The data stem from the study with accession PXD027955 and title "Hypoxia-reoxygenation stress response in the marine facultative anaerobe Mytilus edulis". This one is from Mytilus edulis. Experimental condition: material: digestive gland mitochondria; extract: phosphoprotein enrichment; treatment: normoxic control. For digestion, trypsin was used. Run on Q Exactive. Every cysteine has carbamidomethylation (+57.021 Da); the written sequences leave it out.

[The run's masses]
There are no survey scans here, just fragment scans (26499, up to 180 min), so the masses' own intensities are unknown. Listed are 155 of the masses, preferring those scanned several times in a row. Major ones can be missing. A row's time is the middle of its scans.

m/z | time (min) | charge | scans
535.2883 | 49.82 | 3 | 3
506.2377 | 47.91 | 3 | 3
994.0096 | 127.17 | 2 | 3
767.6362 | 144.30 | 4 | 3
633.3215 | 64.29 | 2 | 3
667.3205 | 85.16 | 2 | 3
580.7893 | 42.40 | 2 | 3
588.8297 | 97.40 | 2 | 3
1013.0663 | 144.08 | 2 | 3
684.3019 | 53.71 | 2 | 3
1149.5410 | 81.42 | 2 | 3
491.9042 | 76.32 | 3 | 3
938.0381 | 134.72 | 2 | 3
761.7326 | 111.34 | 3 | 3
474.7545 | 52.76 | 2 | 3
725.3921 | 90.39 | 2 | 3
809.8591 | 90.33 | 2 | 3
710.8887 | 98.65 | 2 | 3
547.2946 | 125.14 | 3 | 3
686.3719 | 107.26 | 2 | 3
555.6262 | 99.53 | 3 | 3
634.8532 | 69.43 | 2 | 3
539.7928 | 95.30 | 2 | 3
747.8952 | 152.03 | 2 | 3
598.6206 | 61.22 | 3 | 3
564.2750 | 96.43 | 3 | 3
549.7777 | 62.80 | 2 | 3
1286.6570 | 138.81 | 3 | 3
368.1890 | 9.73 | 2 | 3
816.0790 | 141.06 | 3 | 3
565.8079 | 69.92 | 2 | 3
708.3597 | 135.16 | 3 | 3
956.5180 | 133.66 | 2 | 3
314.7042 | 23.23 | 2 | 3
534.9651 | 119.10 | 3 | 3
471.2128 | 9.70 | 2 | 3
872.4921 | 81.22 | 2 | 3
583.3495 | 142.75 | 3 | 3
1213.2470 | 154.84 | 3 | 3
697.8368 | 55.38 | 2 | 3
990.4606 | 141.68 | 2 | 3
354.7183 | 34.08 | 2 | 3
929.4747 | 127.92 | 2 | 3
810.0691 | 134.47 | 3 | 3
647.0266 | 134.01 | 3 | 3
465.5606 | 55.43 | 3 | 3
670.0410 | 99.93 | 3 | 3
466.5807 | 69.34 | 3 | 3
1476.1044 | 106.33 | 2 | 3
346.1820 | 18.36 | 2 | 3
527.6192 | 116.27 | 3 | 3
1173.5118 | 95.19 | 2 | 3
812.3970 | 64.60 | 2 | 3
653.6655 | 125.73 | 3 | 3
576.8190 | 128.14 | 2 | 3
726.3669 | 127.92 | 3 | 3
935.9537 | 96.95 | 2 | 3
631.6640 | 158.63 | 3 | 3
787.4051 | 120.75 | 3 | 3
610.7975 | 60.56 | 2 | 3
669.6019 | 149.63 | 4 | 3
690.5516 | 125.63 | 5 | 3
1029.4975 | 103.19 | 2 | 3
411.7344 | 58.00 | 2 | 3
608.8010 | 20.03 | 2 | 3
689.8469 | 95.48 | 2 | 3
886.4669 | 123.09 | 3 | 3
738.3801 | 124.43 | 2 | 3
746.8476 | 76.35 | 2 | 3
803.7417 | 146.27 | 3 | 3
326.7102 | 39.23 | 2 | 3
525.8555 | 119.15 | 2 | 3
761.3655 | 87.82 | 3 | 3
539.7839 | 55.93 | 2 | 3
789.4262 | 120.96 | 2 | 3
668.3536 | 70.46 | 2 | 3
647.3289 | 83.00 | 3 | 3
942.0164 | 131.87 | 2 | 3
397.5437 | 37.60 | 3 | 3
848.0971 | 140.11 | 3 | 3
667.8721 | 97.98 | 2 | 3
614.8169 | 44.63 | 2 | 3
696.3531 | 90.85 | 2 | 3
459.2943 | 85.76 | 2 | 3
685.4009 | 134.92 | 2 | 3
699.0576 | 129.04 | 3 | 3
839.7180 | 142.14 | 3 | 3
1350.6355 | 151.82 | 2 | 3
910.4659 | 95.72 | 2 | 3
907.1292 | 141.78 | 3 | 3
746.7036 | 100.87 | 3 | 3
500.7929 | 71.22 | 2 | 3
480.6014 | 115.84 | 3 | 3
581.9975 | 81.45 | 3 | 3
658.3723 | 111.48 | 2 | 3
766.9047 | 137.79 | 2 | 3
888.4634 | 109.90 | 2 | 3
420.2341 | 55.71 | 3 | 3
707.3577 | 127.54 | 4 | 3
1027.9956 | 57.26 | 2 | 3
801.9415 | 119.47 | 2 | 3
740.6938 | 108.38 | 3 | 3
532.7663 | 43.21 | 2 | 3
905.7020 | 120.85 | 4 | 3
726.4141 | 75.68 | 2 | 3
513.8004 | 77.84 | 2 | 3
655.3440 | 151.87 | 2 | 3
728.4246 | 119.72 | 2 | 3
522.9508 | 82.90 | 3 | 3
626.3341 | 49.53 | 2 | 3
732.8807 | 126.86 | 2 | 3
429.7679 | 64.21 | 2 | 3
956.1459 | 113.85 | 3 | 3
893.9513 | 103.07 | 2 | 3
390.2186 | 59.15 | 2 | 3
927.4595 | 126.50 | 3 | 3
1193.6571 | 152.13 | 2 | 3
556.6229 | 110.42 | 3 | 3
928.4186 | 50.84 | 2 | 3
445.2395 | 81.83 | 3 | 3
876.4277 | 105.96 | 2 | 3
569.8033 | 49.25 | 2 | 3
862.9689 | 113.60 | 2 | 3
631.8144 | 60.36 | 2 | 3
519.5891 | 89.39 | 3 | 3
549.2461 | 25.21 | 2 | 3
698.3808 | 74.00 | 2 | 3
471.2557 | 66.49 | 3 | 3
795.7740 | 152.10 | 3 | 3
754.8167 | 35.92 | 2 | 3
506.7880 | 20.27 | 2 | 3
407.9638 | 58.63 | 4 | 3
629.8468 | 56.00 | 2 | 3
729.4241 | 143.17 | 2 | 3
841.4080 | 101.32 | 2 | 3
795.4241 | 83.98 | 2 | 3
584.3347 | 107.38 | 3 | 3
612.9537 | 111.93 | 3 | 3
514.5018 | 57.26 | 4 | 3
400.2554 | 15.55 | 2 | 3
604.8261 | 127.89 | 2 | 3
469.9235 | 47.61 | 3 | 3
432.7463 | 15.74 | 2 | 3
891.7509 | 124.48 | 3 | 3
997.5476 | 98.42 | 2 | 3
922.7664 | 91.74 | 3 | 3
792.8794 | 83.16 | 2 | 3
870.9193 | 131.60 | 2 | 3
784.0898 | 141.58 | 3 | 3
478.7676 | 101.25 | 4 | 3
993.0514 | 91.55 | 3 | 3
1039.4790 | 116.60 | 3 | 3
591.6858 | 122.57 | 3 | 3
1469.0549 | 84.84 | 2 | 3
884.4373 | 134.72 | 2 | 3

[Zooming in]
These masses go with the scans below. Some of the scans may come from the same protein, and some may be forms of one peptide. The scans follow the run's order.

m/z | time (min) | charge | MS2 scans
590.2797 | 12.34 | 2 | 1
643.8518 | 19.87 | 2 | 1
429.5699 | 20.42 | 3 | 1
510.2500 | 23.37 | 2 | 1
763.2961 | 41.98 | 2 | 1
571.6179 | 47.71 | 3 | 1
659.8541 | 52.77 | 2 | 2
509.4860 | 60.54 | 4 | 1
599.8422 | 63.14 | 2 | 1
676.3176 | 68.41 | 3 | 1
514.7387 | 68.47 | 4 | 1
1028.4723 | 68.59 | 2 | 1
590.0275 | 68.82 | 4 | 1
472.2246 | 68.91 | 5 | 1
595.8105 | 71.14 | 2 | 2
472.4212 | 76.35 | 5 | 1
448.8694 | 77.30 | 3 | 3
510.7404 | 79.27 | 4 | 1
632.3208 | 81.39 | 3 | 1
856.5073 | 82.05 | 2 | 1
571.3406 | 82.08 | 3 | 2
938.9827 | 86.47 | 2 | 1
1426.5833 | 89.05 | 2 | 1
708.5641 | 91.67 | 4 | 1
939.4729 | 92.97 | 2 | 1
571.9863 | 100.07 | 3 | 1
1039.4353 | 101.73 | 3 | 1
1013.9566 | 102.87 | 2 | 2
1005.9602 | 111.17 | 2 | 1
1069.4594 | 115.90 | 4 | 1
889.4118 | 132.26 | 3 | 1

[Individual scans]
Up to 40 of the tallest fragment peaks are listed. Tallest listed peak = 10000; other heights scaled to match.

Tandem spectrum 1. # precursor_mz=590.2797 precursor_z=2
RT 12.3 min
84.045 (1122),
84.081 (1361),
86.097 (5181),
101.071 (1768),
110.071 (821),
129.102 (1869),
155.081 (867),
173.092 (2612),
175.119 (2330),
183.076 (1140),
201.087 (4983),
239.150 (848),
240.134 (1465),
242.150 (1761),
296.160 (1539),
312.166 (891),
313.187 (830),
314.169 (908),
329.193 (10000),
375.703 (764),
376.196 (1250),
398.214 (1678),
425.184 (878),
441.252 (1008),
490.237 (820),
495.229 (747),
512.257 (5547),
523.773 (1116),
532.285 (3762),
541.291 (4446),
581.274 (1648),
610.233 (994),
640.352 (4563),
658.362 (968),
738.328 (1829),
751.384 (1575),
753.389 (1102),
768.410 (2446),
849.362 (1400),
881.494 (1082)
Interpreted peaks:
329.19: y3
512.26: y5-H3PO4
86.10: immonium L/I
201.09: b2
640.35: y6-H3PO4
541.29: p-H3PO4 2+
173.09: a2
768.41: y7-H3PO4
175.12: y1
738.33: y6
101.07: immonium Q
242.15: int(LQ)
398.21: y4-H3PO4
581.27: p-H2O 2+
296.16: b3-H2O
849.36: y7-NH3
84.08: immonium K-NH3
183.08: b2-H2O
84.05: immonium E-H2O
753.39: b7-H3PO4
881.49: y8-H3PO4
441.25: y8-H3PO4 2+
610.23: y5
314.17: b3
312.17: y3-NH3
425.18: y7-NH3 2+
155.08: int(PG)
313.19: int(ALQ)
490.24: y8 2+
Rank 1: EALQKNS(+79.97)PGR, 99%
Protein: Translocon-associated protein subunit alpha (MEDL_60177, A0A8S3V1R7)

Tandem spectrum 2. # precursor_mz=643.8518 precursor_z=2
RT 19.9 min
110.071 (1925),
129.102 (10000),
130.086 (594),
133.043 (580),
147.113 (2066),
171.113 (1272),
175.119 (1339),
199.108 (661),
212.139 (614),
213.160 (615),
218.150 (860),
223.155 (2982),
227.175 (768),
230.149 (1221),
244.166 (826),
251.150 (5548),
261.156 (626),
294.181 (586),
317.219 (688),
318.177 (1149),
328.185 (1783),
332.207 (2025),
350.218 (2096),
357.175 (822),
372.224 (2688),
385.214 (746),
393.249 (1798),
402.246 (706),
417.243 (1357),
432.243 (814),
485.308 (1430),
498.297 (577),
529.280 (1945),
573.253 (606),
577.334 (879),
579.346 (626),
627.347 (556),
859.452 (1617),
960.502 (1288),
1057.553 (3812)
Interpreted peaks:
129.10: y1-H2O
1057.55: y11
372.22: y4
147.11: y1
529.28: y11 2+
859.45: y9
485.31: y5
960.50: y10
230.15: b2
357.18: int(PTGT)
212.14: b2-H2O
573.25: int(PTGTTD)
130.09: y1-NH3
Rank 1: TKPTGTTDLPAGK, 99%
Protein: Translocon-associated protein subunit alpha (MEDL_60177, A0A8S3V1R7)

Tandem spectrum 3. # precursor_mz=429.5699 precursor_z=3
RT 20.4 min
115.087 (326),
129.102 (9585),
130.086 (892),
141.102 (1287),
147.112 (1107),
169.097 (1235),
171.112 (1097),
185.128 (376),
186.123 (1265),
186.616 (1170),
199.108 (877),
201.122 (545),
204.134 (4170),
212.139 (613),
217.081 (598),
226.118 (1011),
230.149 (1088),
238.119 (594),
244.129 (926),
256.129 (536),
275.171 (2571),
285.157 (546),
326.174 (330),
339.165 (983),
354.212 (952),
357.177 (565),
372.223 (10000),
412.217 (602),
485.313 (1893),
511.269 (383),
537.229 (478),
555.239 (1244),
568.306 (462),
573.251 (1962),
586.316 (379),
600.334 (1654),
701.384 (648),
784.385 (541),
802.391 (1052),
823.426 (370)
Same neutral mass as scan 2, at another charge. Recurring here: scan 2's b2, y1 and y4.
Interpreted peaks:
372.22: y4
129.10: y1-H2O
204.13: y2
275.17: y3
573.25: int(PTGTTD)
600.33: y6
141.10: int(PA-CO)
186.12: y2-H2O
169.10: int(PA)
186.62: y4 2+
147.11: y1
171.11: int(PT-CO)
230.15: b2
802.39: b8
226.12: int(PAG)
354.21: y4-H2O
130.09: y1-NH3
199.11: int(PT)
701.38: y7
212.14: b2-H2O
217.08: int(TD)
238.12: int(PTG-H2O)
357.18: int(PTGT)
784.39: b8-H2O
256.13: int(PTG)
568.31: b6-H2O
586.32: b6
Rank 1: TKPTGTTDLPAGK, 99%
Protein: Translocon-associated protein subunit alpha (MEDL_60177, A0A8S3V1R7)

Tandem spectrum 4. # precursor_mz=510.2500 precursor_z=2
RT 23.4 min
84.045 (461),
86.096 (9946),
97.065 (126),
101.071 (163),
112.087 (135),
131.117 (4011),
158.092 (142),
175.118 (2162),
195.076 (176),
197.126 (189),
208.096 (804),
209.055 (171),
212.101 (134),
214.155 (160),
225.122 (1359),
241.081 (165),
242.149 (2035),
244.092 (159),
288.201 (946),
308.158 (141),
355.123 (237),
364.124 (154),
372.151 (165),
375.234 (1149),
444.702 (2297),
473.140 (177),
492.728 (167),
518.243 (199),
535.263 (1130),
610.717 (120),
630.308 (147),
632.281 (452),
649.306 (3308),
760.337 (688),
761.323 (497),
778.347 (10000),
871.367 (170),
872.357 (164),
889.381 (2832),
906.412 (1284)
Interpreted peaks:
778.35: y6
86.10: immonium L/I
649.31: y5
889.38: y7-NH3
444.70: y7-H2O 2+
175.12: y1
242.15: b2
225.12: b2-NH3
906.41: y7
375.23: y3
535.26: y4
288.20: y2
760.34: y6-H2O
761.32: y6-NH3
84.05: immonium E-H2O
632.28: y5-NH3
372.15: int(QEN)
101.07: immonium Q
214.16: a2
244.09: int(EN)
158.09: y1-NH3
112.09: immonium R-NH3
Rank 1: LQENCSIR, 99%
Protein: Galectin domain-containing protein (MEDL_66897, A0A8S3VNS3)

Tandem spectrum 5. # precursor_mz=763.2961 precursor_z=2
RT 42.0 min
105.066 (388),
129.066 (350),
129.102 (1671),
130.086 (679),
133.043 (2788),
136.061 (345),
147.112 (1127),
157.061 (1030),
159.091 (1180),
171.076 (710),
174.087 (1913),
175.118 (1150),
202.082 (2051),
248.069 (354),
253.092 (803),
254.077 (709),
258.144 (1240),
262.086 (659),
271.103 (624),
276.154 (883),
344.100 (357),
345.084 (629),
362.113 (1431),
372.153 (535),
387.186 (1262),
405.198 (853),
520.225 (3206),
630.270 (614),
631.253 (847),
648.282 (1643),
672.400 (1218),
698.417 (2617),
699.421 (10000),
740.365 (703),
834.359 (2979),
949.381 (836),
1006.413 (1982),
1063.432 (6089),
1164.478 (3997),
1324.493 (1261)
Interpreted peaks:
1063.43: y9
1164.48: y10
520.23: y4
834.36: y6
133.04: immonium C(cam)
202.08: b2
1006.41: y8
174.09: a2
129.10: y1-H2O
648.28: y5
362.11: b3
387.19: y3-H2O
1324.49: y11
258.14: y2-H2O
159.09: immonium W
147.11: y1
276.15: y2
405.20: y3
631.25: y5-NH3
949.38: y7
130.09: y1-NH3
262.09: int(CT)
345.08: b3-NH3
630.27: y5-H2O
344.10: b3-H2O
248.07: int(SC)
Rank 1: NSCTGGDWQDEEK, 99%
Protein: Galectin domain-containing protein (MEDL_66897, A0A8S3VNS3)

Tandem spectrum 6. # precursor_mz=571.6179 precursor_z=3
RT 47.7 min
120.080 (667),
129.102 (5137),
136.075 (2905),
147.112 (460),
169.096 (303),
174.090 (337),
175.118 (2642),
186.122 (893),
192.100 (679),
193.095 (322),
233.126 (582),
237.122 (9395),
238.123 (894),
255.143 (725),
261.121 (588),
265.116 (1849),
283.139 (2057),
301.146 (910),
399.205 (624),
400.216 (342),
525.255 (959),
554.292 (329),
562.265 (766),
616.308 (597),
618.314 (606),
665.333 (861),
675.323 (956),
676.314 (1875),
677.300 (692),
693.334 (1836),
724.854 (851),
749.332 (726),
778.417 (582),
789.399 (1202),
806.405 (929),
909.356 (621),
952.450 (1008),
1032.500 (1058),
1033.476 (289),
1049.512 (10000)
Interpreted peaks:
1049.51: y8
237.12: a2
136.08: immonium Y
175.12: y1
676.31: y5
265.12: b2
789.40: y6
1032.50: y8-NH3
952.45: y7
525.26: y8 2+
675.32: y11 2+
806.41: y13 2+
301.15: int(N(+0.98)GK)
238.12: a2 13C
186.12: int(GK)
724.85: y12 2+
562.27: y4
399.21: y3
261.12: int(PY)
233.13: int(PY-CO)
400.22: int(VN(+0.98)GK)
Rank 1: TYVN(+0.98)GKPYINYSHR, 75%
Protein: Galectin domain-containing protein (MEDL_66897, A0A8S3VNS3), if the peptide is right

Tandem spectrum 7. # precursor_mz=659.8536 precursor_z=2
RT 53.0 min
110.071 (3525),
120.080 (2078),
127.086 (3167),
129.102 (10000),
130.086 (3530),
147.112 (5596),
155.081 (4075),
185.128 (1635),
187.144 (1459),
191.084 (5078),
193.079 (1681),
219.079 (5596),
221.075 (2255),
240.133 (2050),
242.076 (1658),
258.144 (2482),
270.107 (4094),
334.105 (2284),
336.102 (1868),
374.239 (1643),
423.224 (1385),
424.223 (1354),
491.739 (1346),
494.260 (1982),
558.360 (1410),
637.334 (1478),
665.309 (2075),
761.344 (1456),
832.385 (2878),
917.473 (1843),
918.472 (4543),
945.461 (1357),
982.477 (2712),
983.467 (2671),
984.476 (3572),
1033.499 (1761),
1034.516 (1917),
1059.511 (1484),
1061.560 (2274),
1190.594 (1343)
Interpreted peaks:
129.10: y1-H2O
147.11: y1
130.09: y1-NH3
832.39: b7
258.14: b2
1061.56: y9
240.13: b2-H2O
917.47: a8
374.24: y3
1059.51: b9
761.34: b6
558.36: y5
945.46: b8
1190.59: y10
Rank 1: KETCEIAINIK, 99%
Protein: Galectin domain-containing protein (MEDL_66897, A0A8S3VNS3)

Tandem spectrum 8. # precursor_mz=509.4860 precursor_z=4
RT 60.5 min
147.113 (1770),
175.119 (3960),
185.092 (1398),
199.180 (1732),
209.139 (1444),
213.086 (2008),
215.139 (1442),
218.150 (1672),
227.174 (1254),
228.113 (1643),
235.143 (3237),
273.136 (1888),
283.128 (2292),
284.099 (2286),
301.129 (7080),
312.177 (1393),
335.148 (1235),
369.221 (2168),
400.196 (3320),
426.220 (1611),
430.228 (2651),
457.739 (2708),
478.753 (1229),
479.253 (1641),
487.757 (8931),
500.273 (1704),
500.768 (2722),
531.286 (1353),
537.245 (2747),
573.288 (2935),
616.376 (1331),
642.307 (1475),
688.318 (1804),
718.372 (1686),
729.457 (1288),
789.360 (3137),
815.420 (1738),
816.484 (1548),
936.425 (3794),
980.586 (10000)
Interpreted peaks:
301.13: b2
175.12: y1
936.43: y7
400.20: b3
789.36: y6
573.29: y4
537.25: y8 2+
273.14: a2
688.32: y5
426.22: y3
312.18: y2
Rank 1: YHVYVNGEHFTDFNHR, 99%
Protein: Galectin domain-containing protein (MEDL_66897, A0A8S3VNS3)

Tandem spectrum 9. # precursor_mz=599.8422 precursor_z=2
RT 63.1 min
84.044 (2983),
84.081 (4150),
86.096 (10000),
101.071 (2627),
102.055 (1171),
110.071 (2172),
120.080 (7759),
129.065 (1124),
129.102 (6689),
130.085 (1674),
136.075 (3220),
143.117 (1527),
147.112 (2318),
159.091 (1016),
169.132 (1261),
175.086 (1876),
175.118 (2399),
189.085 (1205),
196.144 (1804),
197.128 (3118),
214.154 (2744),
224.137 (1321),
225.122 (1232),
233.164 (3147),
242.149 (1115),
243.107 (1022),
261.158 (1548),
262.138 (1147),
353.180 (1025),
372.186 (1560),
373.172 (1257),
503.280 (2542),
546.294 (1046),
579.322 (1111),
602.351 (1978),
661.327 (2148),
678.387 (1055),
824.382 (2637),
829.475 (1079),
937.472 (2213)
Interpreted peaks:
86.10: immonium L/I
129.10: y1-H2O
84.08: immonium K-NH3
84.04: immonium Q-NH3
214.15: a2
101.07: a1
503.28: y4
147.11: y1
602.35: y5
130.09: y1-NH3
372.19: y3-H2O
224.14: b2-H2O
373.17: y3-NH3
225.12: b2-NH3
262.14: y2
242.15: b2
579.32: b5-H2O
829.48: y7
678.39: b6-H2O
353.18: b3-NH3
Rank 1: QIQNIVLQDK, 99%
Protein: Acyl-coenzyme A oxidase (MEDL_63927, A0A8S3V3H2)

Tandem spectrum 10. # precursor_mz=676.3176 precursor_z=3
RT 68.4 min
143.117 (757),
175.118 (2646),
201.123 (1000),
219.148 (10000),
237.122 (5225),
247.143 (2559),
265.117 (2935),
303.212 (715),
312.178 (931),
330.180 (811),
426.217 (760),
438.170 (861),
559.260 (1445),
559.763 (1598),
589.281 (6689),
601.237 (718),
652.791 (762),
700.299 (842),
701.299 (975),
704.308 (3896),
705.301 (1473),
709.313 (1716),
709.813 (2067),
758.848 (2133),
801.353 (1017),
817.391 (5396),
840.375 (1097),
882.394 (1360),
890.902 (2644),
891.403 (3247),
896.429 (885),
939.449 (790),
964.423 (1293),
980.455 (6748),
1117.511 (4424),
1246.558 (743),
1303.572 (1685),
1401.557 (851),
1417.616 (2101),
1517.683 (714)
Interpreted peaks:
219.15: a2
980.46: y7
589.28: y4
817.39: y6
237.12: int(TY-CO)
1117.51: y8
704.31: y5
891.40: y14 2+ 13C
265.12: int(TY)
175.12: y1
890.90: y14 2+
247.14: b2
758.85: y12 2+
1417.62: y11
709.81: y11 2+ 13C
709.31: y11 2+
1303.57: y10
559.76: y8 2+ 13C
559.26: y8 2+
882.39: y14-NH3 2+
840.38: y13 2+
201.12: int(VT)
312.18: y2
438.17: int(NGEH)
330.18: b3-H2O
426.22: y3
1246.56: y9
Rank 1: FVTYVNGEHYIDYNHR, 99%
Protein: Galectin domain-containing protein (MEDL_66897, A0A8S3VNS3)

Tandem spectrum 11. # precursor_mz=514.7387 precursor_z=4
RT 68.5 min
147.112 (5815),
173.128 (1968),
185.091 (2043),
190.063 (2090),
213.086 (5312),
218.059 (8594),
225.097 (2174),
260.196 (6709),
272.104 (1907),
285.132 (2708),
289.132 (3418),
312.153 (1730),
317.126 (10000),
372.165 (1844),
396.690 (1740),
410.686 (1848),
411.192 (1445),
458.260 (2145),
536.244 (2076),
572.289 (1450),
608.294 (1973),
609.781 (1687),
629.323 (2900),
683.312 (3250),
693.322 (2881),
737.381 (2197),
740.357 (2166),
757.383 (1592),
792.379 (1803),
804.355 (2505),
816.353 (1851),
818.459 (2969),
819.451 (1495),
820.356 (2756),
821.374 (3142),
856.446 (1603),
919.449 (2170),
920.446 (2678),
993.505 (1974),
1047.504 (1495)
Interpreted peaks:
317.13: b3
218.06: b2
260.20: y2
147.11: y1
213.09: int(PD)
289.13: a3
683.31: int(PDVSHF)
821.37: y7
629.32: y6-CH4SO
693.32: y6
285.13: int(HF)
920.45: y8
804.36: y7-NH3
225.10: int(SH)
458.26: y4-CH4SO
190.06: a2
536.24: int(PDVSH)
185.09: int(PD-CO)
993.51: y9-CH4SO
372.17: int(SHF)
312.15: int(VPD)
856.45: y8-CH4SO
757.38: y7-CH4SO
411.19: y7 2+
Rank 1: CGVPDVSHFHVQGNM(+15.99)DIK, 90%
Protein: Galectin domain-containing protein (MEDL_66897, A0A8S3VNS3)

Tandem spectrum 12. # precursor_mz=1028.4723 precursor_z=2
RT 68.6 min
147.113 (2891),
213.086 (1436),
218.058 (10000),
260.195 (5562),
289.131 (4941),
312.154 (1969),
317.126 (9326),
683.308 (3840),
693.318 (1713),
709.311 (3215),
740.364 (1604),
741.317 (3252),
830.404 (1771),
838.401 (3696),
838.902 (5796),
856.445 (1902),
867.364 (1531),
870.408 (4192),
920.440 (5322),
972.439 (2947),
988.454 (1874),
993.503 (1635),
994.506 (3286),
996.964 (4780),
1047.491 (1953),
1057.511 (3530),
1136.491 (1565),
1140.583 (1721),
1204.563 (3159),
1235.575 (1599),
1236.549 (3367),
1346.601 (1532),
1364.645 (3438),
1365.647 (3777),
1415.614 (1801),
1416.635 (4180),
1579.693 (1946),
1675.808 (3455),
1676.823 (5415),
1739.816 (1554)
The same neutral mass as scan 11, in a different charge state and at about the same time. Shared peaks include that scan's b2, b3, y1, y2, y6 and y8.
Interpreted peaks:
218.06: b2
317.13: b3
260.20: y2
1676.82: y15-CH4SO 13C
920.44: y8
289.13: a3
870.41: y15 2+
683.31: int(PDVSHF)
1057.51: y9
1675.81: y15-CH4SO
1204.56: y10
147.11: y1
312.15: int(VPD)
856.45: y8-CH4SO
693.32: y6
993.50: y9-CH4SO
1235.58: b11
1136.49: b10
1739.82: y15
1346.60: b12-NH3
213.09: int(PD)
Rank 1: CGVPDVSHFHVQGNM(+15.99)DIK, 99%
Protein: Galectin domain-containing protein (MEDL_66897, A0A8S3VNS3)

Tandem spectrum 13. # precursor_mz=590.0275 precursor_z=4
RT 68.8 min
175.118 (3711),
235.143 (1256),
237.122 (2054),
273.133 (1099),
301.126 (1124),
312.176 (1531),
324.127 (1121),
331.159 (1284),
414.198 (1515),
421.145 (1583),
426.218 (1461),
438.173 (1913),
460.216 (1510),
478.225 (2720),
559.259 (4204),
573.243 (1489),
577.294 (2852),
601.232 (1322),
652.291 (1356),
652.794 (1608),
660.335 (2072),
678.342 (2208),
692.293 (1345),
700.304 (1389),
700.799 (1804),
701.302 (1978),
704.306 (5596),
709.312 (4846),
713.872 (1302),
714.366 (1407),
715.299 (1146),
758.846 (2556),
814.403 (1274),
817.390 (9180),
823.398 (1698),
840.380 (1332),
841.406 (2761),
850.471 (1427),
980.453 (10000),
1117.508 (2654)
Relative to scan 10, this peptide measures about 330.15 Da heavier. Shared peaks include that scan's y5, y6, y7, y8, y8 2+, y11 2+, y12 2+ and y13 2+. Shifted by that mass: scan 10's b2 to 577.29 (b5 here).
Interpreted peaks:
980.45: y7
817.39: y6
704.31: y5
709.31: y11 2+
559.26: y8 2+
175.12: y1
577.29: b5
841.41: b7
478.23: b4
1117.51: y8
758.85: y12 2+
678.34: b6
660.34: b6-H2O
701.30: y11-NH3 2+ 13C
438.17: int(NGEH)
700.80: y11-NH3 2+
823.40: b7-H2O
652.79: y10 2+ 13C
312.18: y2
460.22: b4-H2O
426.22: y3
700.30: y11-H2O 2+
652.29: y10 2+
840.38: y13 2+
331.16: b3
301.13: int(HY)
324.13: int(GEH)
273.13: y6 3+
Rank 1: SDKFVTYVNGEHYIDYNHR, 99%
Protein: Galectin domain-containing protein (MEDL_66897, A0A8S3VNS3)

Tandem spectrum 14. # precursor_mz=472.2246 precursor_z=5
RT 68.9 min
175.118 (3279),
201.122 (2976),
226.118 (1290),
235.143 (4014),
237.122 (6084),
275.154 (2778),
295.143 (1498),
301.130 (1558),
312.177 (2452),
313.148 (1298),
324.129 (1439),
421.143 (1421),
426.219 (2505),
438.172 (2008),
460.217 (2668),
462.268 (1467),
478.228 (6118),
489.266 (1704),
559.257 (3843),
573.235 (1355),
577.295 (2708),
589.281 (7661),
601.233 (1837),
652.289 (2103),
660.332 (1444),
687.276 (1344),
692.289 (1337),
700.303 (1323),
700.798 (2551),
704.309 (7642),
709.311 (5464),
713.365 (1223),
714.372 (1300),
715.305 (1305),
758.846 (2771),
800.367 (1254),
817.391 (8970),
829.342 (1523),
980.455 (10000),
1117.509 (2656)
Same neutral mass as scan 13, at another charge and at about the same time. The peaks in common include scan 13's y5, y6, y7, y8, y8 2+, y10 2+, y11 2+ and y12 2+.
Interpreted peaks:
980.46: y7
817.39: y6
589.28: y4
704.31: y5
478.23: b4
709.31: y11 2+
559.26: y8 2+
175.12: y1
201.12: int(VT)
758.85: y12 2+
577.30: b5
460.22: b4-H2O
1117.51: y8
700.80: y11-NH3 2+
426.22: y3
312.18: y2
652.29: y10 2+
438.17: int(NGEH)
301.13: int(HY)
295.14: y4 2+
660.33: b6-H2O
324.13: int(GEH)
687.28: y5-NH3
700.30: y11-H2O 2+
313.15: b3-H2O
800.37: y6-NH3
Rank 1: SDKFVTYVNGEHYIDYNHR, 99%
Protein: Galectin domain-containing protein (MEDL_66897, A0A8S3VNS3)

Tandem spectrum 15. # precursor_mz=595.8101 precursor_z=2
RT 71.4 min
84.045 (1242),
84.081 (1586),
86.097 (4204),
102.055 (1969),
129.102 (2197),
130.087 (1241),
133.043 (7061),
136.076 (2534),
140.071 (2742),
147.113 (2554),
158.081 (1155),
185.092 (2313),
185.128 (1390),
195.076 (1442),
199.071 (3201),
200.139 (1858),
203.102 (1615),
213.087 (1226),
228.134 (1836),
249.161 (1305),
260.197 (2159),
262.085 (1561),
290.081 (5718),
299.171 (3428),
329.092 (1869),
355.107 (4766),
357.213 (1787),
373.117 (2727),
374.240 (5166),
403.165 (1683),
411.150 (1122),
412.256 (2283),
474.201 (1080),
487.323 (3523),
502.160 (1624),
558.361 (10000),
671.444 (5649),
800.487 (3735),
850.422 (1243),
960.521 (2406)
Relative to scan 7, this peptide measures about 128.09 Da lighter. Recurring here: that scan's y1, y3 and y5.
Interpreted peaks:
558.36: y5
133.04: immonium C(cam)
290.08: int(CE)
671.44: y6
374.24: y3
86.10: immonium L/I
800.49: y7
487.32: y4
299.17: int(AIN)
373.12: b3-H2O
147.11: y1
960.52: y8
412.26: int(IAIN)
129.10: y1-H2O
260.20: y2
102.06: a1
200.14: int(IN-CO)
228.13: int(IN)
357.21: y3-NH3
403.17: int(CEI)
502.16: b4-H2O
203.10: a2
84.08: immonium K-NH3
262.09: int(TC)
185.13: int(IA)
84.05: immonium E-H2O
130.09: y1-NH3
213.09: b2-H2O
474.20: int(CEIA)
Rank 1: ETCEIAINIK, 99%
Protein: Galectin domain-containing protein (MEDL_66897, A0A8S3VNS3)

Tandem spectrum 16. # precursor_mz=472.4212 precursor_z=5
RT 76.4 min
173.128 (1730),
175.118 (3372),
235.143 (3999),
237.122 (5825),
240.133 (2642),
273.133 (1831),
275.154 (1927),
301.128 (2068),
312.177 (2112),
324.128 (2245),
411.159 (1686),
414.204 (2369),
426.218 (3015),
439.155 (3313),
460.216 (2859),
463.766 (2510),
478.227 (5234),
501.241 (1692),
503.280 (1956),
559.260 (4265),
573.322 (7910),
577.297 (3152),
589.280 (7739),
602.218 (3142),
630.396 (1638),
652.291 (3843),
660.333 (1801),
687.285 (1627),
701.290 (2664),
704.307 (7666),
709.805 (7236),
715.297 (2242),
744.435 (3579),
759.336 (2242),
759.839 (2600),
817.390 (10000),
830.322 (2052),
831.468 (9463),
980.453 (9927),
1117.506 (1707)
Compared with scan 14, this peptide measures about 0.98 Da heavier. The peaks in common include that scan's y3, y4, y5, y6, y7, y8, y8 2+ and y10 2+. Shifted by that mass, divided by the ion's charge: scan 14's y11 2+ to 709.81, y12 2+ to 759.34.
Interpreted peaks:
817.39: y6
980.45: y7
589.28: y4
704.31: y5
709.81: y11 2+
478.23: b4
559.26: y8 2+
652.29: y10 2+
175.12: y1
439.16: int(N(+0.98)GEH)
577.30: b5
426.22: y3
460.22: b12 3+
701.29: y11-NH3 2+
759.84: y12 2+ 13C
324.13: int(GEH)
759.34: y12 2+
312.18: y2
301.13: int(HY)
273.13: y6 3+
660.33: b6-H2O
1117.51: y8
687.29: y5-NH3
Rank 1: SDKFVTYVN(+0.98)GEHYIDYNHR, 99%
Protein: Galectin domain-containing protein (MEDL_66897, A0A8S3VNS3)

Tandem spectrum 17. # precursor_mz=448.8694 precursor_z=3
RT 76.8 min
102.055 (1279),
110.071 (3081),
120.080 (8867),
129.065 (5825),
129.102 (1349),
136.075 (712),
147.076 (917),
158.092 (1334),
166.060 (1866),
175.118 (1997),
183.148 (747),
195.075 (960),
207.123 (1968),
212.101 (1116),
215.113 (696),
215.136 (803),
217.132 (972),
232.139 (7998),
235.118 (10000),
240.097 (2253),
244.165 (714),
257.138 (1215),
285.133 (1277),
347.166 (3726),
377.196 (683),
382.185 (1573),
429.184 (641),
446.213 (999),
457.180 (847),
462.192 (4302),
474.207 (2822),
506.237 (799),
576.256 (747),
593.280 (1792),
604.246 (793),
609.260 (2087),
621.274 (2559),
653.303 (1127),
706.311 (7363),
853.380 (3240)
Interpreted peaks:
235.12: int(PH)
120.08: immonium F
232.14: y2
706.31: y6
462.19: y4
347.17: y3
853.38: y7
110.07: immonium H
474.21: b4-H2O
621.27: b5-H2O
240.10: b2-H2O
609.26: y5
175.12: y1
207.12: int(PH-CO)
382.19: int(PHF)
158.09: y1-NH3
102.06: a1
285.13: int(HF)
257.14: int(HF-CO)
215.11: y2-NH3
Rank 1: EQPHFPFDDGR, 99%
Protein: Galectin domain-containing protein (MEDL_66897, A0A8S3VNS3)

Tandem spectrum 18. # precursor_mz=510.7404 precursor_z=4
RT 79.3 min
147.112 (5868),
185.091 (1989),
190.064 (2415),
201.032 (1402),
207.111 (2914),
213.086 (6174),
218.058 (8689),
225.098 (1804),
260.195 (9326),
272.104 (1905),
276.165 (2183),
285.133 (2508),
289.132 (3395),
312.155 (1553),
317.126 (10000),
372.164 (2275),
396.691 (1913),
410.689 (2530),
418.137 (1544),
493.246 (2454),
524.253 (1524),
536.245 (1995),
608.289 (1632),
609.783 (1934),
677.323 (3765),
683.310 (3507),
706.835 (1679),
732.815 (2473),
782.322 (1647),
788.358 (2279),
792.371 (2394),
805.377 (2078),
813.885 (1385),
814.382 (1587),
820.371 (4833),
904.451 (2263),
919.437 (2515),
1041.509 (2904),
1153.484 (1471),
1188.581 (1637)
Against scan 11, this peptide measures about 15.99 Da lighter. The peaks in common include that scan's b2, b3, y1 and y2. Shifted by that mass: that scan's y6 to 677.32, y7 to 805.38, y8 to 904.45.
Interpreted peaks:
317.13: b3
260.20: y2
218.06: b2
213.09: int(PD)
147.11: y1
677.32: y6
683.31: int(PDVSHF)
289.13: a3
1041.51: y9
285.13: int(HF)
190.06: a2
788.36: y7-NH3
372.16: int(SHF)
904.45: y8
805.38: y7
536.25: int(PDVSH)
185.09: int(PD-CO)
225.10: int(SH)
706.84: y12 2+
1188.58: y10
814.38: y14 2+ 13C
312.16: int(VPD)
418.14: int(GNMD)
813.89: y14 2+
Rank 1: CGVPDVSHFHVQGNMDIK, 99%
Protein: Galectin domain-containing protein (MEDL_66897, A0A8S3VNS3)

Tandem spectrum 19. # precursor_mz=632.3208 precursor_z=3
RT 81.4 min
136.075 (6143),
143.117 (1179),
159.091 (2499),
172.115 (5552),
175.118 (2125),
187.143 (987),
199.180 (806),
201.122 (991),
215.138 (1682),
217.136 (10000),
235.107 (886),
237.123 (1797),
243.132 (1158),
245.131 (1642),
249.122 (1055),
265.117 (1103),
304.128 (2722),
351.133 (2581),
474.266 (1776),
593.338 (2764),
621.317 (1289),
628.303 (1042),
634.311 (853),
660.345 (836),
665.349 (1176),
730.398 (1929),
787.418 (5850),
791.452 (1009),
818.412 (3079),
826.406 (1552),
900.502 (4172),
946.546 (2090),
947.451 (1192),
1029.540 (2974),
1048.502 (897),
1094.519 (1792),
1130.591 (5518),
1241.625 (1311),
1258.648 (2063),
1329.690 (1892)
Interpreted peaks:
217.14: a2
136.08: immonium Y
787.42: y7
1130.59: y10
900.50: y8
1029.54: y9
593.34: y5
175.12: y1
1258.65: y11
730.40: y6
1329.69: y12
237.12: int(TY-CO)
215.14: int(EL-CO)
245.13: b2
1241.63: y11-NH3
621.32: y11-NH3 2+
665.35: y12 2+
243.13: int(EL)
265.12: int(TY)
249.12: int(TF)
235.11: int(YA)
Rank 1: MIGTYAQTELGHGTFIR, 99%
Protein: Acyl-coenzyme A oxidase (MEDL_63927, A0A8S3V3H2)

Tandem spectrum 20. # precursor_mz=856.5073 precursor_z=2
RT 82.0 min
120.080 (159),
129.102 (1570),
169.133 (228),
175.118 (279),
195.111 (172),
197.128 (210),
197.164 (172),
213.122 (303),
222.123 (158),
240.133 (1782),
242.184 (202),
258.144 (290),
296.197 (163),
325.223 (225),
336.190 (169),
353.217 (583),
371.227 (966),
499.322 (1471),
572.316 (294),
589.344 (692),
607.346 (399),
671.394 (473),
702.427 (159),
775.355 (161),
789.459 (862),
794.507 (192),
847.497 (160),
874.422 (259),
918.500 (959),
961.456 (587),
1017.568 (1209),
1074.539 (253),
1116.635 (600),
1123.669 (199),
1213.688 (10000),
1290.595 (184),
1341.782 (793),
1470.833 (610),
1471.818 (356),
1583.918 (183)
Interpreted peaks:
1213.69: y11
240.13: int(EK-H2O)
499.32: b4
1017.57: y9
371.23: b3
918.50: y8
789.46: y7
1341.78: y12
589.34: y5
1470.83: y13
1116.64: y10
353.22: b3-H2O
671.39: y12 2+
607.35: y11 2+
572.32: y5-NH3
258.14: int(EK)
175.12: y1
169.13: int(PV-CO)
325.22: int(KPV)
197.13: int(PV)
242.18: b2
1123.67: b10
794.51: b7
1583.92: y14
296.20: int(PVV)
847.50: p-H2O 2+
702.43: y6
120.08: immonium F
Rank 1: KLEKPVVESLPFGLR, 99%
Protein: Galectin domain-containing protein (MEDL_66897, A0A8S3VNS3)
Further peaks fit a co-eluting peptide: FNCDTLSVEDENLR, charge 2, m/z 856.38; its peaks: y6 775.36, y7 874.42, y8 961.46, y9 1074.54

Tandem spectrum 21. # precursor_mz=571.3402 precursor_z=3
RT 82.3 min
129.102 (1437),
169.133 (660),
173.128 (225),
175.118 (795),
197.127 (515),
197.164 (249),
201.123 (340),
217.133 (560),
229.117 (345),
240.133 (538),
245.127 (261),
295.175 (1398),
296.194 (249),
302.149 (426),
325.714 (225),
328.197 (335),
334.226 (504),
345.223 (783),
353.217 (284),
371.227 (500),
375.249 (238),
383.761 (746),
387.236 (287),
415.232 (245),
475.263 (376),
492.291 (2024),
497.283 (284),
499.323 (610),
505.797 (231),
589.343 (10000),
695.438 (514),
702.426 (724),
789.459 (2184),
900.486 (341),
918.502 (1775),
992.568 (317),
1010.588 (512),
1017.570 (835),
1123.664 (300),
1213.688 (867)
Same neutral mass as scan 20, in a different charge state and at about the same time. Shared peaks include scan 20's b10, y1, y5, y6, y7, y8, y9 and y11.
Interpreted peaks:
589.34: y5
789.46: y7
492.29: y4
918.50: y8
295.18: y5 2+
1213.69: y11
1017.57: y9
175.12: y1
345.22: y3
702.43: y6
169.13: int(PV-CO)
499.32: b4
217.13: int(PF-CO)
197.13: int(PV)
695.44: b6
1010.59: b9
371.23: b3
302.15: int(PFG)
475.26: y4-NH3
229.12: int(VE)
900.49: y8-H2O
201.12: int(SL)
328.20: y3-NH3
992.57: b9-H2O
1123.66: b10
353.22: b3-H2O
497.28: b9-NH3 2+
245.13: int(PF)
296.19: int(PVV)
415.23: int(LPFG)
505.80: b9 2+
173.13: int(SL-CO)
Rank 1: KLEKPVVESLPFGLR, 99%
Protein: Galectin domain-containing protein (MEDL_66897, A0A8S3VNS3)

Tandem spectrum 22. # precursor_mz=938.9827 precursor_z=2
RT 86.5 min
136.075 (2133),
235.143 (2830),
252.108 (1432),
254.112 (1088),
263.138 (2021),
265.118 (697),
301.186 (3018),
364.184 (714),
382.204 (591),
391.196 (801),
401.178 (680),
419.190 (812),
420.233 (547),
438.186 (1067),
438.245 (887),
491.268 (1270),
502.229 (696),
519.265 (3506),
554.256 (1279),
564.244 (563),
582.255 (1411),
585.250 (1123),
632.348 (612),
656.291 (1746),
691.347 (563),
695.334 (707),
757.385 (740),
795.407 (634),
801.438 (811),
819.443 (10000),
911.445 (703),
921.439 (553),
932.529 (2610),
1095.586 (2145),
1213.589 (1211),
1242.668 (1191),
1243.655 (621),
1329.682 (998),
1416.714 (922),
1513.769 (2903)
Interpreted peaks:
819.44: y8
519.27: int(PNGLH)
301.19: y3
1513.77: y14
235.14: a2
932.53: y9
1095.59: y10
136.08: immonium Y
263.14: b2
582.26: int(PSSFY)
1242.67: y11
1329.68: y12
1416.71: y13
438.25: y4
419.19: int(PSSF)
757.39: y14 2+
364.18: b3
695.33: int(PSSFYI)
265.12: int(YT)
382.20: int(IPNG)
420.23: y4-H2O
Rank 1: VYTPSSFYIPNGLHPGK, 99%
Protein: a variant or close relative of Galectin domain-containing protein (MEDL_66897, A0A8S3VNS3)

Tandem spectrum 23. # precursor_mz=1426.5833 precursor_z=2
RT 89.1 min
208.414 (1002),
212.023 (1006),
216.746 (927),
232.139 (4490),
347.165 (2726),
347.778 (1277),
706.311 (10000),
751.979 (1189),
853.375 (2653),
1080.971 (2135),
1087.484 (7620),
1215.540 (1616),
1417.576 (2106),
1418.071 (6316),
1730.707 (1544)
Interpreted peaks:
706.31: y6
1087.48: y9
232.14: y2
347.17: y3
853.38: y7
1215.54: y10
Rank 1: NSCTGGDWQDEEKEQPHFPFDDGR selected as M+1, 60%; or N(+0.98)SCTGGDWQDEEKEQPHFPFDDGR, 15%; or NSCTGGDWQ(+0.98)DEEKEQPHFPFDDGR, 10%
A deamidated peptide is hard to tell from a heavier isotope of the unmodified one.
Protein: Galectin domain-containing protein (MEDL_66897, A0A8S3VNS3)

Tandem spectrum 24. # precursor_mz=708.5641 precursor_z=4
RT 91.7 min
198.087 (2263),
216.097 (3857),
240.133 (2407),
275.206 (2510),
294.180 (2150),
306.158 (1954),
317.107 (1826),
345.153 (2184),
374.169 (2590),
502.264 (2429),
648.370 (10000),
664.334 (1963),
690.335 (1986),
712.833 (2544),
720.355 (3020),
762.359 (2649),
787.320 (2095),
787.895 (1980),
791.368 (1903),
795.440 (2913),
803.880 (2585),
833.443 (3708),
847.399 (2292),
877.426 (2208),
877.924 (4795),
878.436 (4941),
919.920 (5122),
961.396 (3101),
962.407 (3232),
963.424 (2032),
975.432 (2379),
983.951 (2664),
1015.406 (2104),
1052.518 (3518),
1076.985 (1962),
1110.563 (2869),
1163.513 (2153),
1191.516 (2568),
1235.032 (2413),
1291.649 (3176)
Interpreted peaks:
648.37: y5
919.92: y14 2+
216.10: b2
1052.52: y8
795.44: y6
983.95: y15 2+
374.17: int(PFE)
1191.52: y19 2+
275.21: y2
502.26: int(PFEK)
1235.03: y20 2+
975.43: y15-NH3 2+
198.09: b2-H2O
345.15: b3-H2O
1076.99: y16 2+
317.11: int(SGGD)
Rank 1: NTFSGGDWQEEERDQPCFPFEKK, 90%
Protein: Galectin domain-containing protein (MEDL_66897, A0A8S3VNS3)

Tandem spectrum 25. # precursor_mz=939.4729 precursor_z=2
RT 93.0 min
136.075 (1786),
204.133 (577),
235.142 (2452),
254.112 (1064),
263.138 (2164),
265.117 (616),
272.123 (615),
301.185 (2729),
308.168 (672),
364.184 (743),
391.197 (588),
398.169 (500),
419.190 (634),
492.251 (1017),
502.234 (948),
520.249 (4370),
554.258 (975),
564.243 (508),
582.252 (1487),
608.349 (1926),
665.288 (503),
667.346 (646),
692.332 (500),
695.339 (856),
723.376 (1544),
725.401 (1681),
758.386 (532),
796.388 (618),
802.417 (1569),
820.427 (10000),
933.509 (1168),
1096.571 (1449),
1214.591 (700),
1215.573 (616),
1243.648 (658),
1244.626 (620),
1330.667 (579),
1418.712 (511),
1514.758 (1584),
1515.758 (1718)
Compared with scan 22, this peptide measures about 0.98 Da heavier. Shared peaks include scan 22's b2, b3 and y3. Shifted by that mass: scan 22's y8 to 820.43, y9 to 933.51, y10 to 1096.57, y11 to 1243.65, y12 to 1330.67.
Interpreted peaks:
820.43: y8
520.25: int(PN(+0.98)GLH)
301.19: y3
235.14: a2
263.14: b2
608.35: y6
136.08: immonium Y
1515.76: y14 13C
1514.76: y14
723.38: y7
582.25: int(PSSFY)
1096.57: y10
933.51: y9
254.11: int(PSS-H2O)
695.34: int(PSSFYI)
364.18: b3
308.17: int(GLH)
1243.65: y11
419.19: int(PSSF)
265.12: int(YT)
272.12: int(PSS)
1330.67: y12
204.13: y2
398.17: int(SFY)
Rank 1: VYTPSSFYIPN(+0.98)GLHPGK, 99%
Protein: a variant or close relative of Galectin domain-containing protein (MEDL_66897, A0A8S3VNS3)

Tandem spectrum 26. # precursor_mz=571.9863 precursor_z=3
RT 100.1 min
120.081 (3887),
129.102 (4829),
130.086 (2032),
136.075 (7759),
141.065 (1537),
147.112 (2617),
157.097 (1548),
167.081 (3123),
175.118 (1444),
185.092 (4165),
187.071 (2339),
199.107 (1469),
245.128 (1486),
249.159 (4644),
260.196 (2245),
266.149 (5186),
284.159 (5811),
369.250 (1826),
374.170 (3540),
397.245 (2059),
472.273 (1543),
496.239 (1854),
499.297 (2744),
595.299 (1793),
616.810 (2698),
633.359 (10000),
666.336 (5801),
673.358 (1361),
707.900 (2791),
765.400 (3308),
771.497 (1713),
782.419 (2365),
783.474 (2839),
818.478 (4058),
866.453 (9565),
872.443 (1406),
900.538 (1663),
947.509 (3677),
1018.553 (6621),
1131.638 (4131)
Interpreted peaks:
633.36: y5
1018.55: y9
284.16: int(PSV)
266.15: int(PSV-H2O)
129.10: y1-H2O
1131.64: y10
818.48: y7
120.08: immonium F
947.51: y8
374.17: int(PFE)
707.90: y13 2+
147.11: y1
187.07: b2
260.20: y2
397.25: int(IPSV)
130.09: y1-NH3
Rank 1: ADIPSVIAEGKPFEIK, 99%
Protein: Galectin domain-containing protein (MEDL_66897, A0A8S3VNS3)

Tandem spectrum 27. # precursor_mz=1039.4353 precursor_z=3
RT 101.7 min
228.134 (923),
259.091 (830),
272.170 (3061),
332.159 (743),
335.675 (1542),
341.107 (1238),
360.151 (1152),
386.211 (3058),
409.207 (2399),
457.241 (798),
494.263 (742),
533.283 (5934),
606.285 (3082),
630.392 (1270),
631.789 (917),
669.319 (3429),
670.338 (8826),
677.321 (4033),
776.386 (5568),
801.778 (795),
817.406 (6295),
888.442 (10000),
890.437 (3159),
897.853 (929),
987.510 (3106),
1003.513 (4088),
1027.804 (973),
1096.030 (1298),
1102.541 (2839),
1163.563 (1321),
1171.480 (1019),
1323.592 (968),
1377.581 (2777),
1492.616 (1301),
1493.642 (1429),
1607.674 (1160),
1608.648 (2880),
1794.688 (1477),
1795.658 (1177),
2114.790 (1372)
Interpreted peaks:
888.44: y7
670.34: y5
817.41: y6
533.28: y4
776.39: b8
1003.51: b10
677.32: b7
890.44: b9
987.51: y8
606.29: b6
272.17: y2
386.21: y3
1102.54: y9
1377.58: y11
409.21: y6 2+
335.68: y5 2+
1163.56: b11
1492.62: y12
1607.67: y13
1323.59: b12
228.13: int(NL)
631.79: y10 2+
494.26: y8 2+
Rank 1: KGSEGFAVNLCCGEDDDCDVAFHFNPR, 99%
Protein: Galectin domain-containing protein (MEDL_66897, A0A8S3VNS3)

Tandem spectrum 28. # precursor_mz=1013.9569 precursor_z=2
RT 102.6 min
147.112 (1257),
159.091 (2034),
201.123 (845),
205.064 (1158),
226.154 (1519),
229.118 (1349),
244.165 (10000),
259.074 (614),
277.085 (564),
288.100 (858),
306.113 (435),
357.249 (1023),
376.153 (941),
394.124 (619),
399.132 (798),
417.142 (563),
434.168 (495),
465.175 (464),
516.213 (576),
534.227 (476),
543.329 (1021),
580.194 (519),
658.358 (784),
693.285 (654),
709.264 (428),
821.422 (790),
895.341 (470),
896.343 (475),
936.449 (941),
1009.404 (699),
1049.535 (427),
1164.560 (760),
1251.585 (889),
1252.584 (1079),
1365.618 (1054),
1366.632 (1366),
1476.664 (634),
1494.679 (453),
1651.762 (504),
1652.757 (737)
Interpreted peaks:
244.17: y2
159.09: immonium W
226.15: y2-H2O
1366.63: y11 13C
229.12: b2
147.11: y1
205.06: int(M(+15.99)G)
1252.58: y10 13C
1365.62: y11
357.25: y3
543.33: y4
376.15: b3
936.45: y7
1251.59: y10
288.10: int(M(+15.99)GT-H2O)
201.12: a2
821.42: y6
658.36: y5
1164.56: y9
1652.76: y14 13C
1476.66: y12-NH3
394.12: int(DYD)
259.07: int(EM(+15.99)-H2O)
516.21: b5-H2O
277.09: int(EM(+15.99))
1651.76: y14
434.17: int(M(+15.99)GTQ)
534.23: b5
465.18: int(YDW)
306.11: int(M(+15.99)GT)
1049.54: y8
Rank 1: VEM(+15.99)GTQNSDIDYDWIPK, 99%
Protein: Translocon-associated protein subunit alpha (MEDL_60177, A0A8S3V1R7)

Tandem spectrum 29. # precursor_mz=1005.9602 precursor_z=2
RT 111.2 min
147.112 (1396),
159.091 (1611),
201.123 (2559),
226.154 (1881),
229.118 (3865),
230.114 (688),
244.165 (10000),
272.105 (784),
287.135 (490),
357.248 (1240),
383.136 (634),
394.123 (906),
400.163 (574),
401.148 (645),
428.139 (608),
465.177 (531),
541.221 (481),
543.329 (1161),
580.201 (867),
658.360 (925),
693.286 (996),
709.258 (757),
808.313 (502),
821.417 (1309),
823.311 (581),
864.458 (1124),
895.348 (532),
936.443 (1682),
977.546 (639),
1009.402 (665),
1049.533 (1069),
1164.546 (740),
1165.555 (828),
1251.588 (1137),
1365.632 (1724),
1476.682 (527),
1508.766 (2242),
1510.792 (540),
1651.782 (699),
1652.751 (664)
Against scan 28, this peptide measures about 15.99 Da lighter. Shared peaks include scan 28's y4, y5, y6, y7, y8, y9, y10 and y11.
Interpreted peaks:
244.17: y2
229.12: b2
201.12: a2
226.15: y2-H2O
1365.63: y11
936.44: y7
159.09: immonium W
147.11: y1
821.42: y6
357.25: y3
543.33: y4
1251.59: y10
1049.53: y8
658.36: y5
394.12: int(DYD)
580.20: int(DYDW)
1165.56: y9 13C
1164.55: y9
230.11: int(TQ)
465.18: int(YDW)
287.14: int(GTQ)
Rank 1: VEMGTQNSDIDYDWIPK, 99%
Protein: Translocon-associated protein subunit alpha (MEDL_60177, A0A8S3V1R7)

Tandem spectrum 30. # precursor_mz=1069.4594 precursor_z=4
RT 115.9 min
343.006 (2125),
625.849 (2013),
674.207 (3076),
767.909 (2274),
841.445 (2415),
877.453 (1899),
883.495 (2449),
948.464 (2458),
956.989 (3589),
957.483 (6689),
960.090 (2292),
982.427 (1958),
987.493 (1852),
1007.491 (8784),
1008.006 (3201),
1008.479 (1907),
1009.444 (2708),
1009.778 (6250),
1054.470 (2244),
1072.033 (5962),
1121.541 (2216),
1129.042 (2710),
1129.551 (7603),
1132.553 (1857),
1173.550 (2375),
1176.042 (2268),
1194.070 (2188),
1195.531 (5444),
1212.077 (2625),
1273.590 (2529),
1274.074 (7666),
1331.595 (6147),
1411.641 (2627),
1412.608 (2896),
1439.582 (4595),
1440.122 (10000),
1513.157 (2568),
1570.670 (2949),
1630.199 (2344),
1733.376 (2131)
Interpreted peaks:
1440.12: y24 2+
1007.49: y17 2+
1274.07: y21 2+
1129.55: y19 2+
957.48: y16 2+ 13C
1009.78: y25 3+ 13C
1331.60: y22 2+
1072.03: y18 2+
1195.53: y30 3+
956.99: y16 2+
674.21: b7-NH3
1570.67: y26 2+
1009.44: y25 3+
948.46: y16-NH3 2+
883.50: y8
841.45: y14 2+
767.91: y13 2+
1194.07: y20 2+
625.85: y11 2+
Rank 1: GAGM(+15.99)DNEPFSINFGCDCEN(+0.98)ETCAFHFNPRPNEGVVIR, 85%
Protein: Galectin domain-containing protein (MEDL_66897, A0A8S3VNS3)

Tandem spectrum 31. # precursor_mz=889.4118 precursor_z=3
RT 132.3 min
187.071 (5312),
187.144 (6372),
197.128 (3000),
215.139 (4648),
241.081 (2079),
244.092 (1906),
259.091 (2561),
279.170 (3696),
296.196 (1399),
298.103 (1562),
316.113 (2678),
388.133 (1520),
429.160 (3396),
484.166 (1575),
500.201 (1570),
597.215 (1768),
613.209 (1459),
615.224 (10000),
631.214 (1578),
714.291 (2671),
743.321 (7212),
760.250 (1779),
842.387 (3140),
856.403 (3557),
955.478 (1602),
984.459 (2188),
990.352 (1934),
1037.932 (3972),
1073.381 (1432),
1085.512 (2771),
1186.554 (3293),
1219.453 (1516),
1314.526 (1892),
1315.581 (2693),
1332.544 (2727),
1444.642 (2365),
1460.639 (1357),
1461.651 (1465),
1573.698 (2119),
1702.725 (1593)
Interpreted peaks:
615.22: int(PSEDAD)
187.07: b2
1037.93: b19 2+
279.17: y2
429.16: int(PSED)
1332.54: b12
316.11: int(EGE)
990.35: b9
244.09: b3
1314.53: b12-H2O
760.25: b7
631.21: b6
484.17: b5-H2O
500.20: int(PSEDA)
298.10: int(EGE-H2O)
388.13: int(EEE)
1219.45: b11
1461.65: b13 13C
613.21: b6-H2O
1073.38: b10-H2O
1460.64: b13
Rank 1: GEGEEEEETTQLKPSEDADVITLF, 90%
Protein: Translocon-associated protein subunit alpha (MEDL_60177, A0A8S3V1R7)

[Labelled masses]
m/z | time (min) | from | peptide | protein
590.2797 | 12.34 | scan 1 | EALQKNS(+79.97)PGR | Translocon-associated protein subunit alpha (A0A8S3V1R7)
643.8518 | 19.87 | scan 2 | TKPTGTTDLPAGK | Translocon-associated protein subunit alpha (A0A8S3V1R7)
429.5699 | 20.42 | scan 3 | TKPTGTTDLPAGK | Translocon-associated protein subunit alpha (A0A8S3V1R7)
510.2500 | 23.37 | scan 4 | LQENCSIR | Galectin domain-containing protein (A0A8S3VNS3)
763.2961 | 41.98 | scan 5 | NSCTGGDWQDEEK | Galectin domain-containing protein (A0A8S3VNS3)
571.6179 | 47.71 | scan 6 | TYVN(+0.98)GKPYINYSHR (uncertain) | Galectin domain-containing protein (A0A8S3VNS3), if the peptide is right
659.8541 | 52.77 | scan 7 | KETCEIAINIK | Galectin domain-containing protein (A0A8S3VNS3)
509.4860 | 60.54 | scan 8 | YHVYVNGEHFTDFNHR | Galectin domain-containing protein (A0A8S3VNS3)
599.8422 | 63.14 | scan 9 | QIQNIVLQDK | Acyl-coenzyme A oxidase (A0A8S3V3H2)
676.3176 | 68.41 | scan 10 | FVTYVNGEHYIDYNHR | Galectin domain-containing protein (A0A8S3VNS3)
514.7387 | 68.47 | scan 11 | CGVPDVSHFHVQGNM(+15.99)DIK | Galectin domain-containing protein (A0A8S3VNS3)
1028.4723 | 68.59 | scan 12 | CGVPDVSHFHVQGNM(+15.99)DIK | Galectin domain-containing protein (A0A8S3VNS3)
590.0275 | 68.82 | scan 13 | SDKFVTYVNGEHYIDYNHR | Galectin domain-containing protein (A0A8S3VNS3)
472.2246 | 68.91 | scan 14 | SDKFVTYVNGEHYIDYNHR | Galectin domain-containing protein (A0A8S3VNS3)
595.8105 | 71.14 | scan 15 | ETCEIAINIK | Galectin domain-containing protein (A0A8S3VNS3)
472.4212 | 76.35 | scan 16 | SDKFVTYVN(+0.98)GEHYIDYNHR | Galectin domain-containing protein (A0A8S3VNS3)
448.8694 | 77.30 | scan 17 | EQPHFPFDDGR | Galectin domain-containing protein (A0A8S3VNS3)
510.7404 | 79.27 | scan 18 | CGVPDVSHFHVQGNMDIK | Galectin domain-containing protein (A0A8S3VNS3)
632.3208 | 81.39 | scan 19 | MIGTYAQTELGHGTFIR | Acyl-coenzyme A oxidase (A0A8S3V3H2)
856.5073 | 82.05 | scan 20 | KLEKPVVESLPFGLR | Galectin domain-containing protein (A0A8S3VNS3)
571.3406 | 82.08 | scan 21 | KLEKPVVESLPFGLR | Galectin domain-containing protein (A0A8S3VNS3)
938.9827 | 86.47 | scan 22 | VYTPSSFYIPNGLHPGK | a variant or close relative of Galectin domain-containing protein (A0A8S3VNS3)
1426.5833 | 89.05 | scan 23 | NSCTGGDWQDEEKEQPHFPFDDGR selected as M+1 (uncertain) | Galectin domain-containing protein (A0A8S3VNS3)
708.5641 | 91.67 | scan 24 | NTFSGGDWQEEERDQPCFPFEKK | Galectin domain-containing protein (A0A8S3VNS3)
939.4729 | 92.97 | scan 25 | VYTPSSFYIPN(+0.98)GLHPGK | a variant or close relative of Galectin domain-containing protein (A0A8S3VNS3)
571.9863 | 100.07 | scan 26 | ADIPSVIAEGKPFEIK | Galectin domain-containing protein (A0A8S3VNS3)
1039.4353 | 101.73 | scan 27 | KGSEGFAVNLCCGEDDDCDVAFHFNPR | Galectin domain-containing protein (A0A8S3VNS3)
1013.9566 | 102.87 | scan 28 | VEM(+15.99)GTQNSDIDYDWIPK | Translocon-associated protein subunit alpha (A0A8S3V1R7)
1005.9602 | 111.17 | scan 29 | VEMGTQNSDIDYDWIPK | Translocon-associated protein subunit alpha (A0A8S3V1R7)
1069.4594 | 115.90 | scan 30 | GAGM(+15.99)DNEPFSINFGCDCEN(+0.98)ETCAFHFNPRPNEGVVIR | Galectin domain-containing protein (A0A8S3VNS3)
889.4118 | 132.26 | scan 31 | GEGEEEEETTQLKPSEDADVITLF | Translocon-associated protein subunit alpha (A0A8S3V1R7)

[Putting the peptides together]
- Scans 1, 2, 3, 28, 29 and 31: 4 peptides of Translocon-associated protein subunit alpha (MEDL_60177, A0A8S3V1R7). These scans cover residues 49-85 and 230-256 of its 276 residues.
- Scans 4, 5, 7, 8, 10, 11, 12, 13, 14, 15, 16, 17, 18, 20, 21, 22, 23, 24, 25, 26, 27 and 30: 16 peptides of Galectin domain-containing protein (MEDL_66897, A0A8S3VNS3) or of its close relatives. Scan 6 may belong here too.
- Scans 9 and 19: 2 peptides of Acyl-coenzyme A oxidase (MEDL_63927, A0A8S3V3H2). These scans cover residues 39-48 and 137-153 of its 640 residues.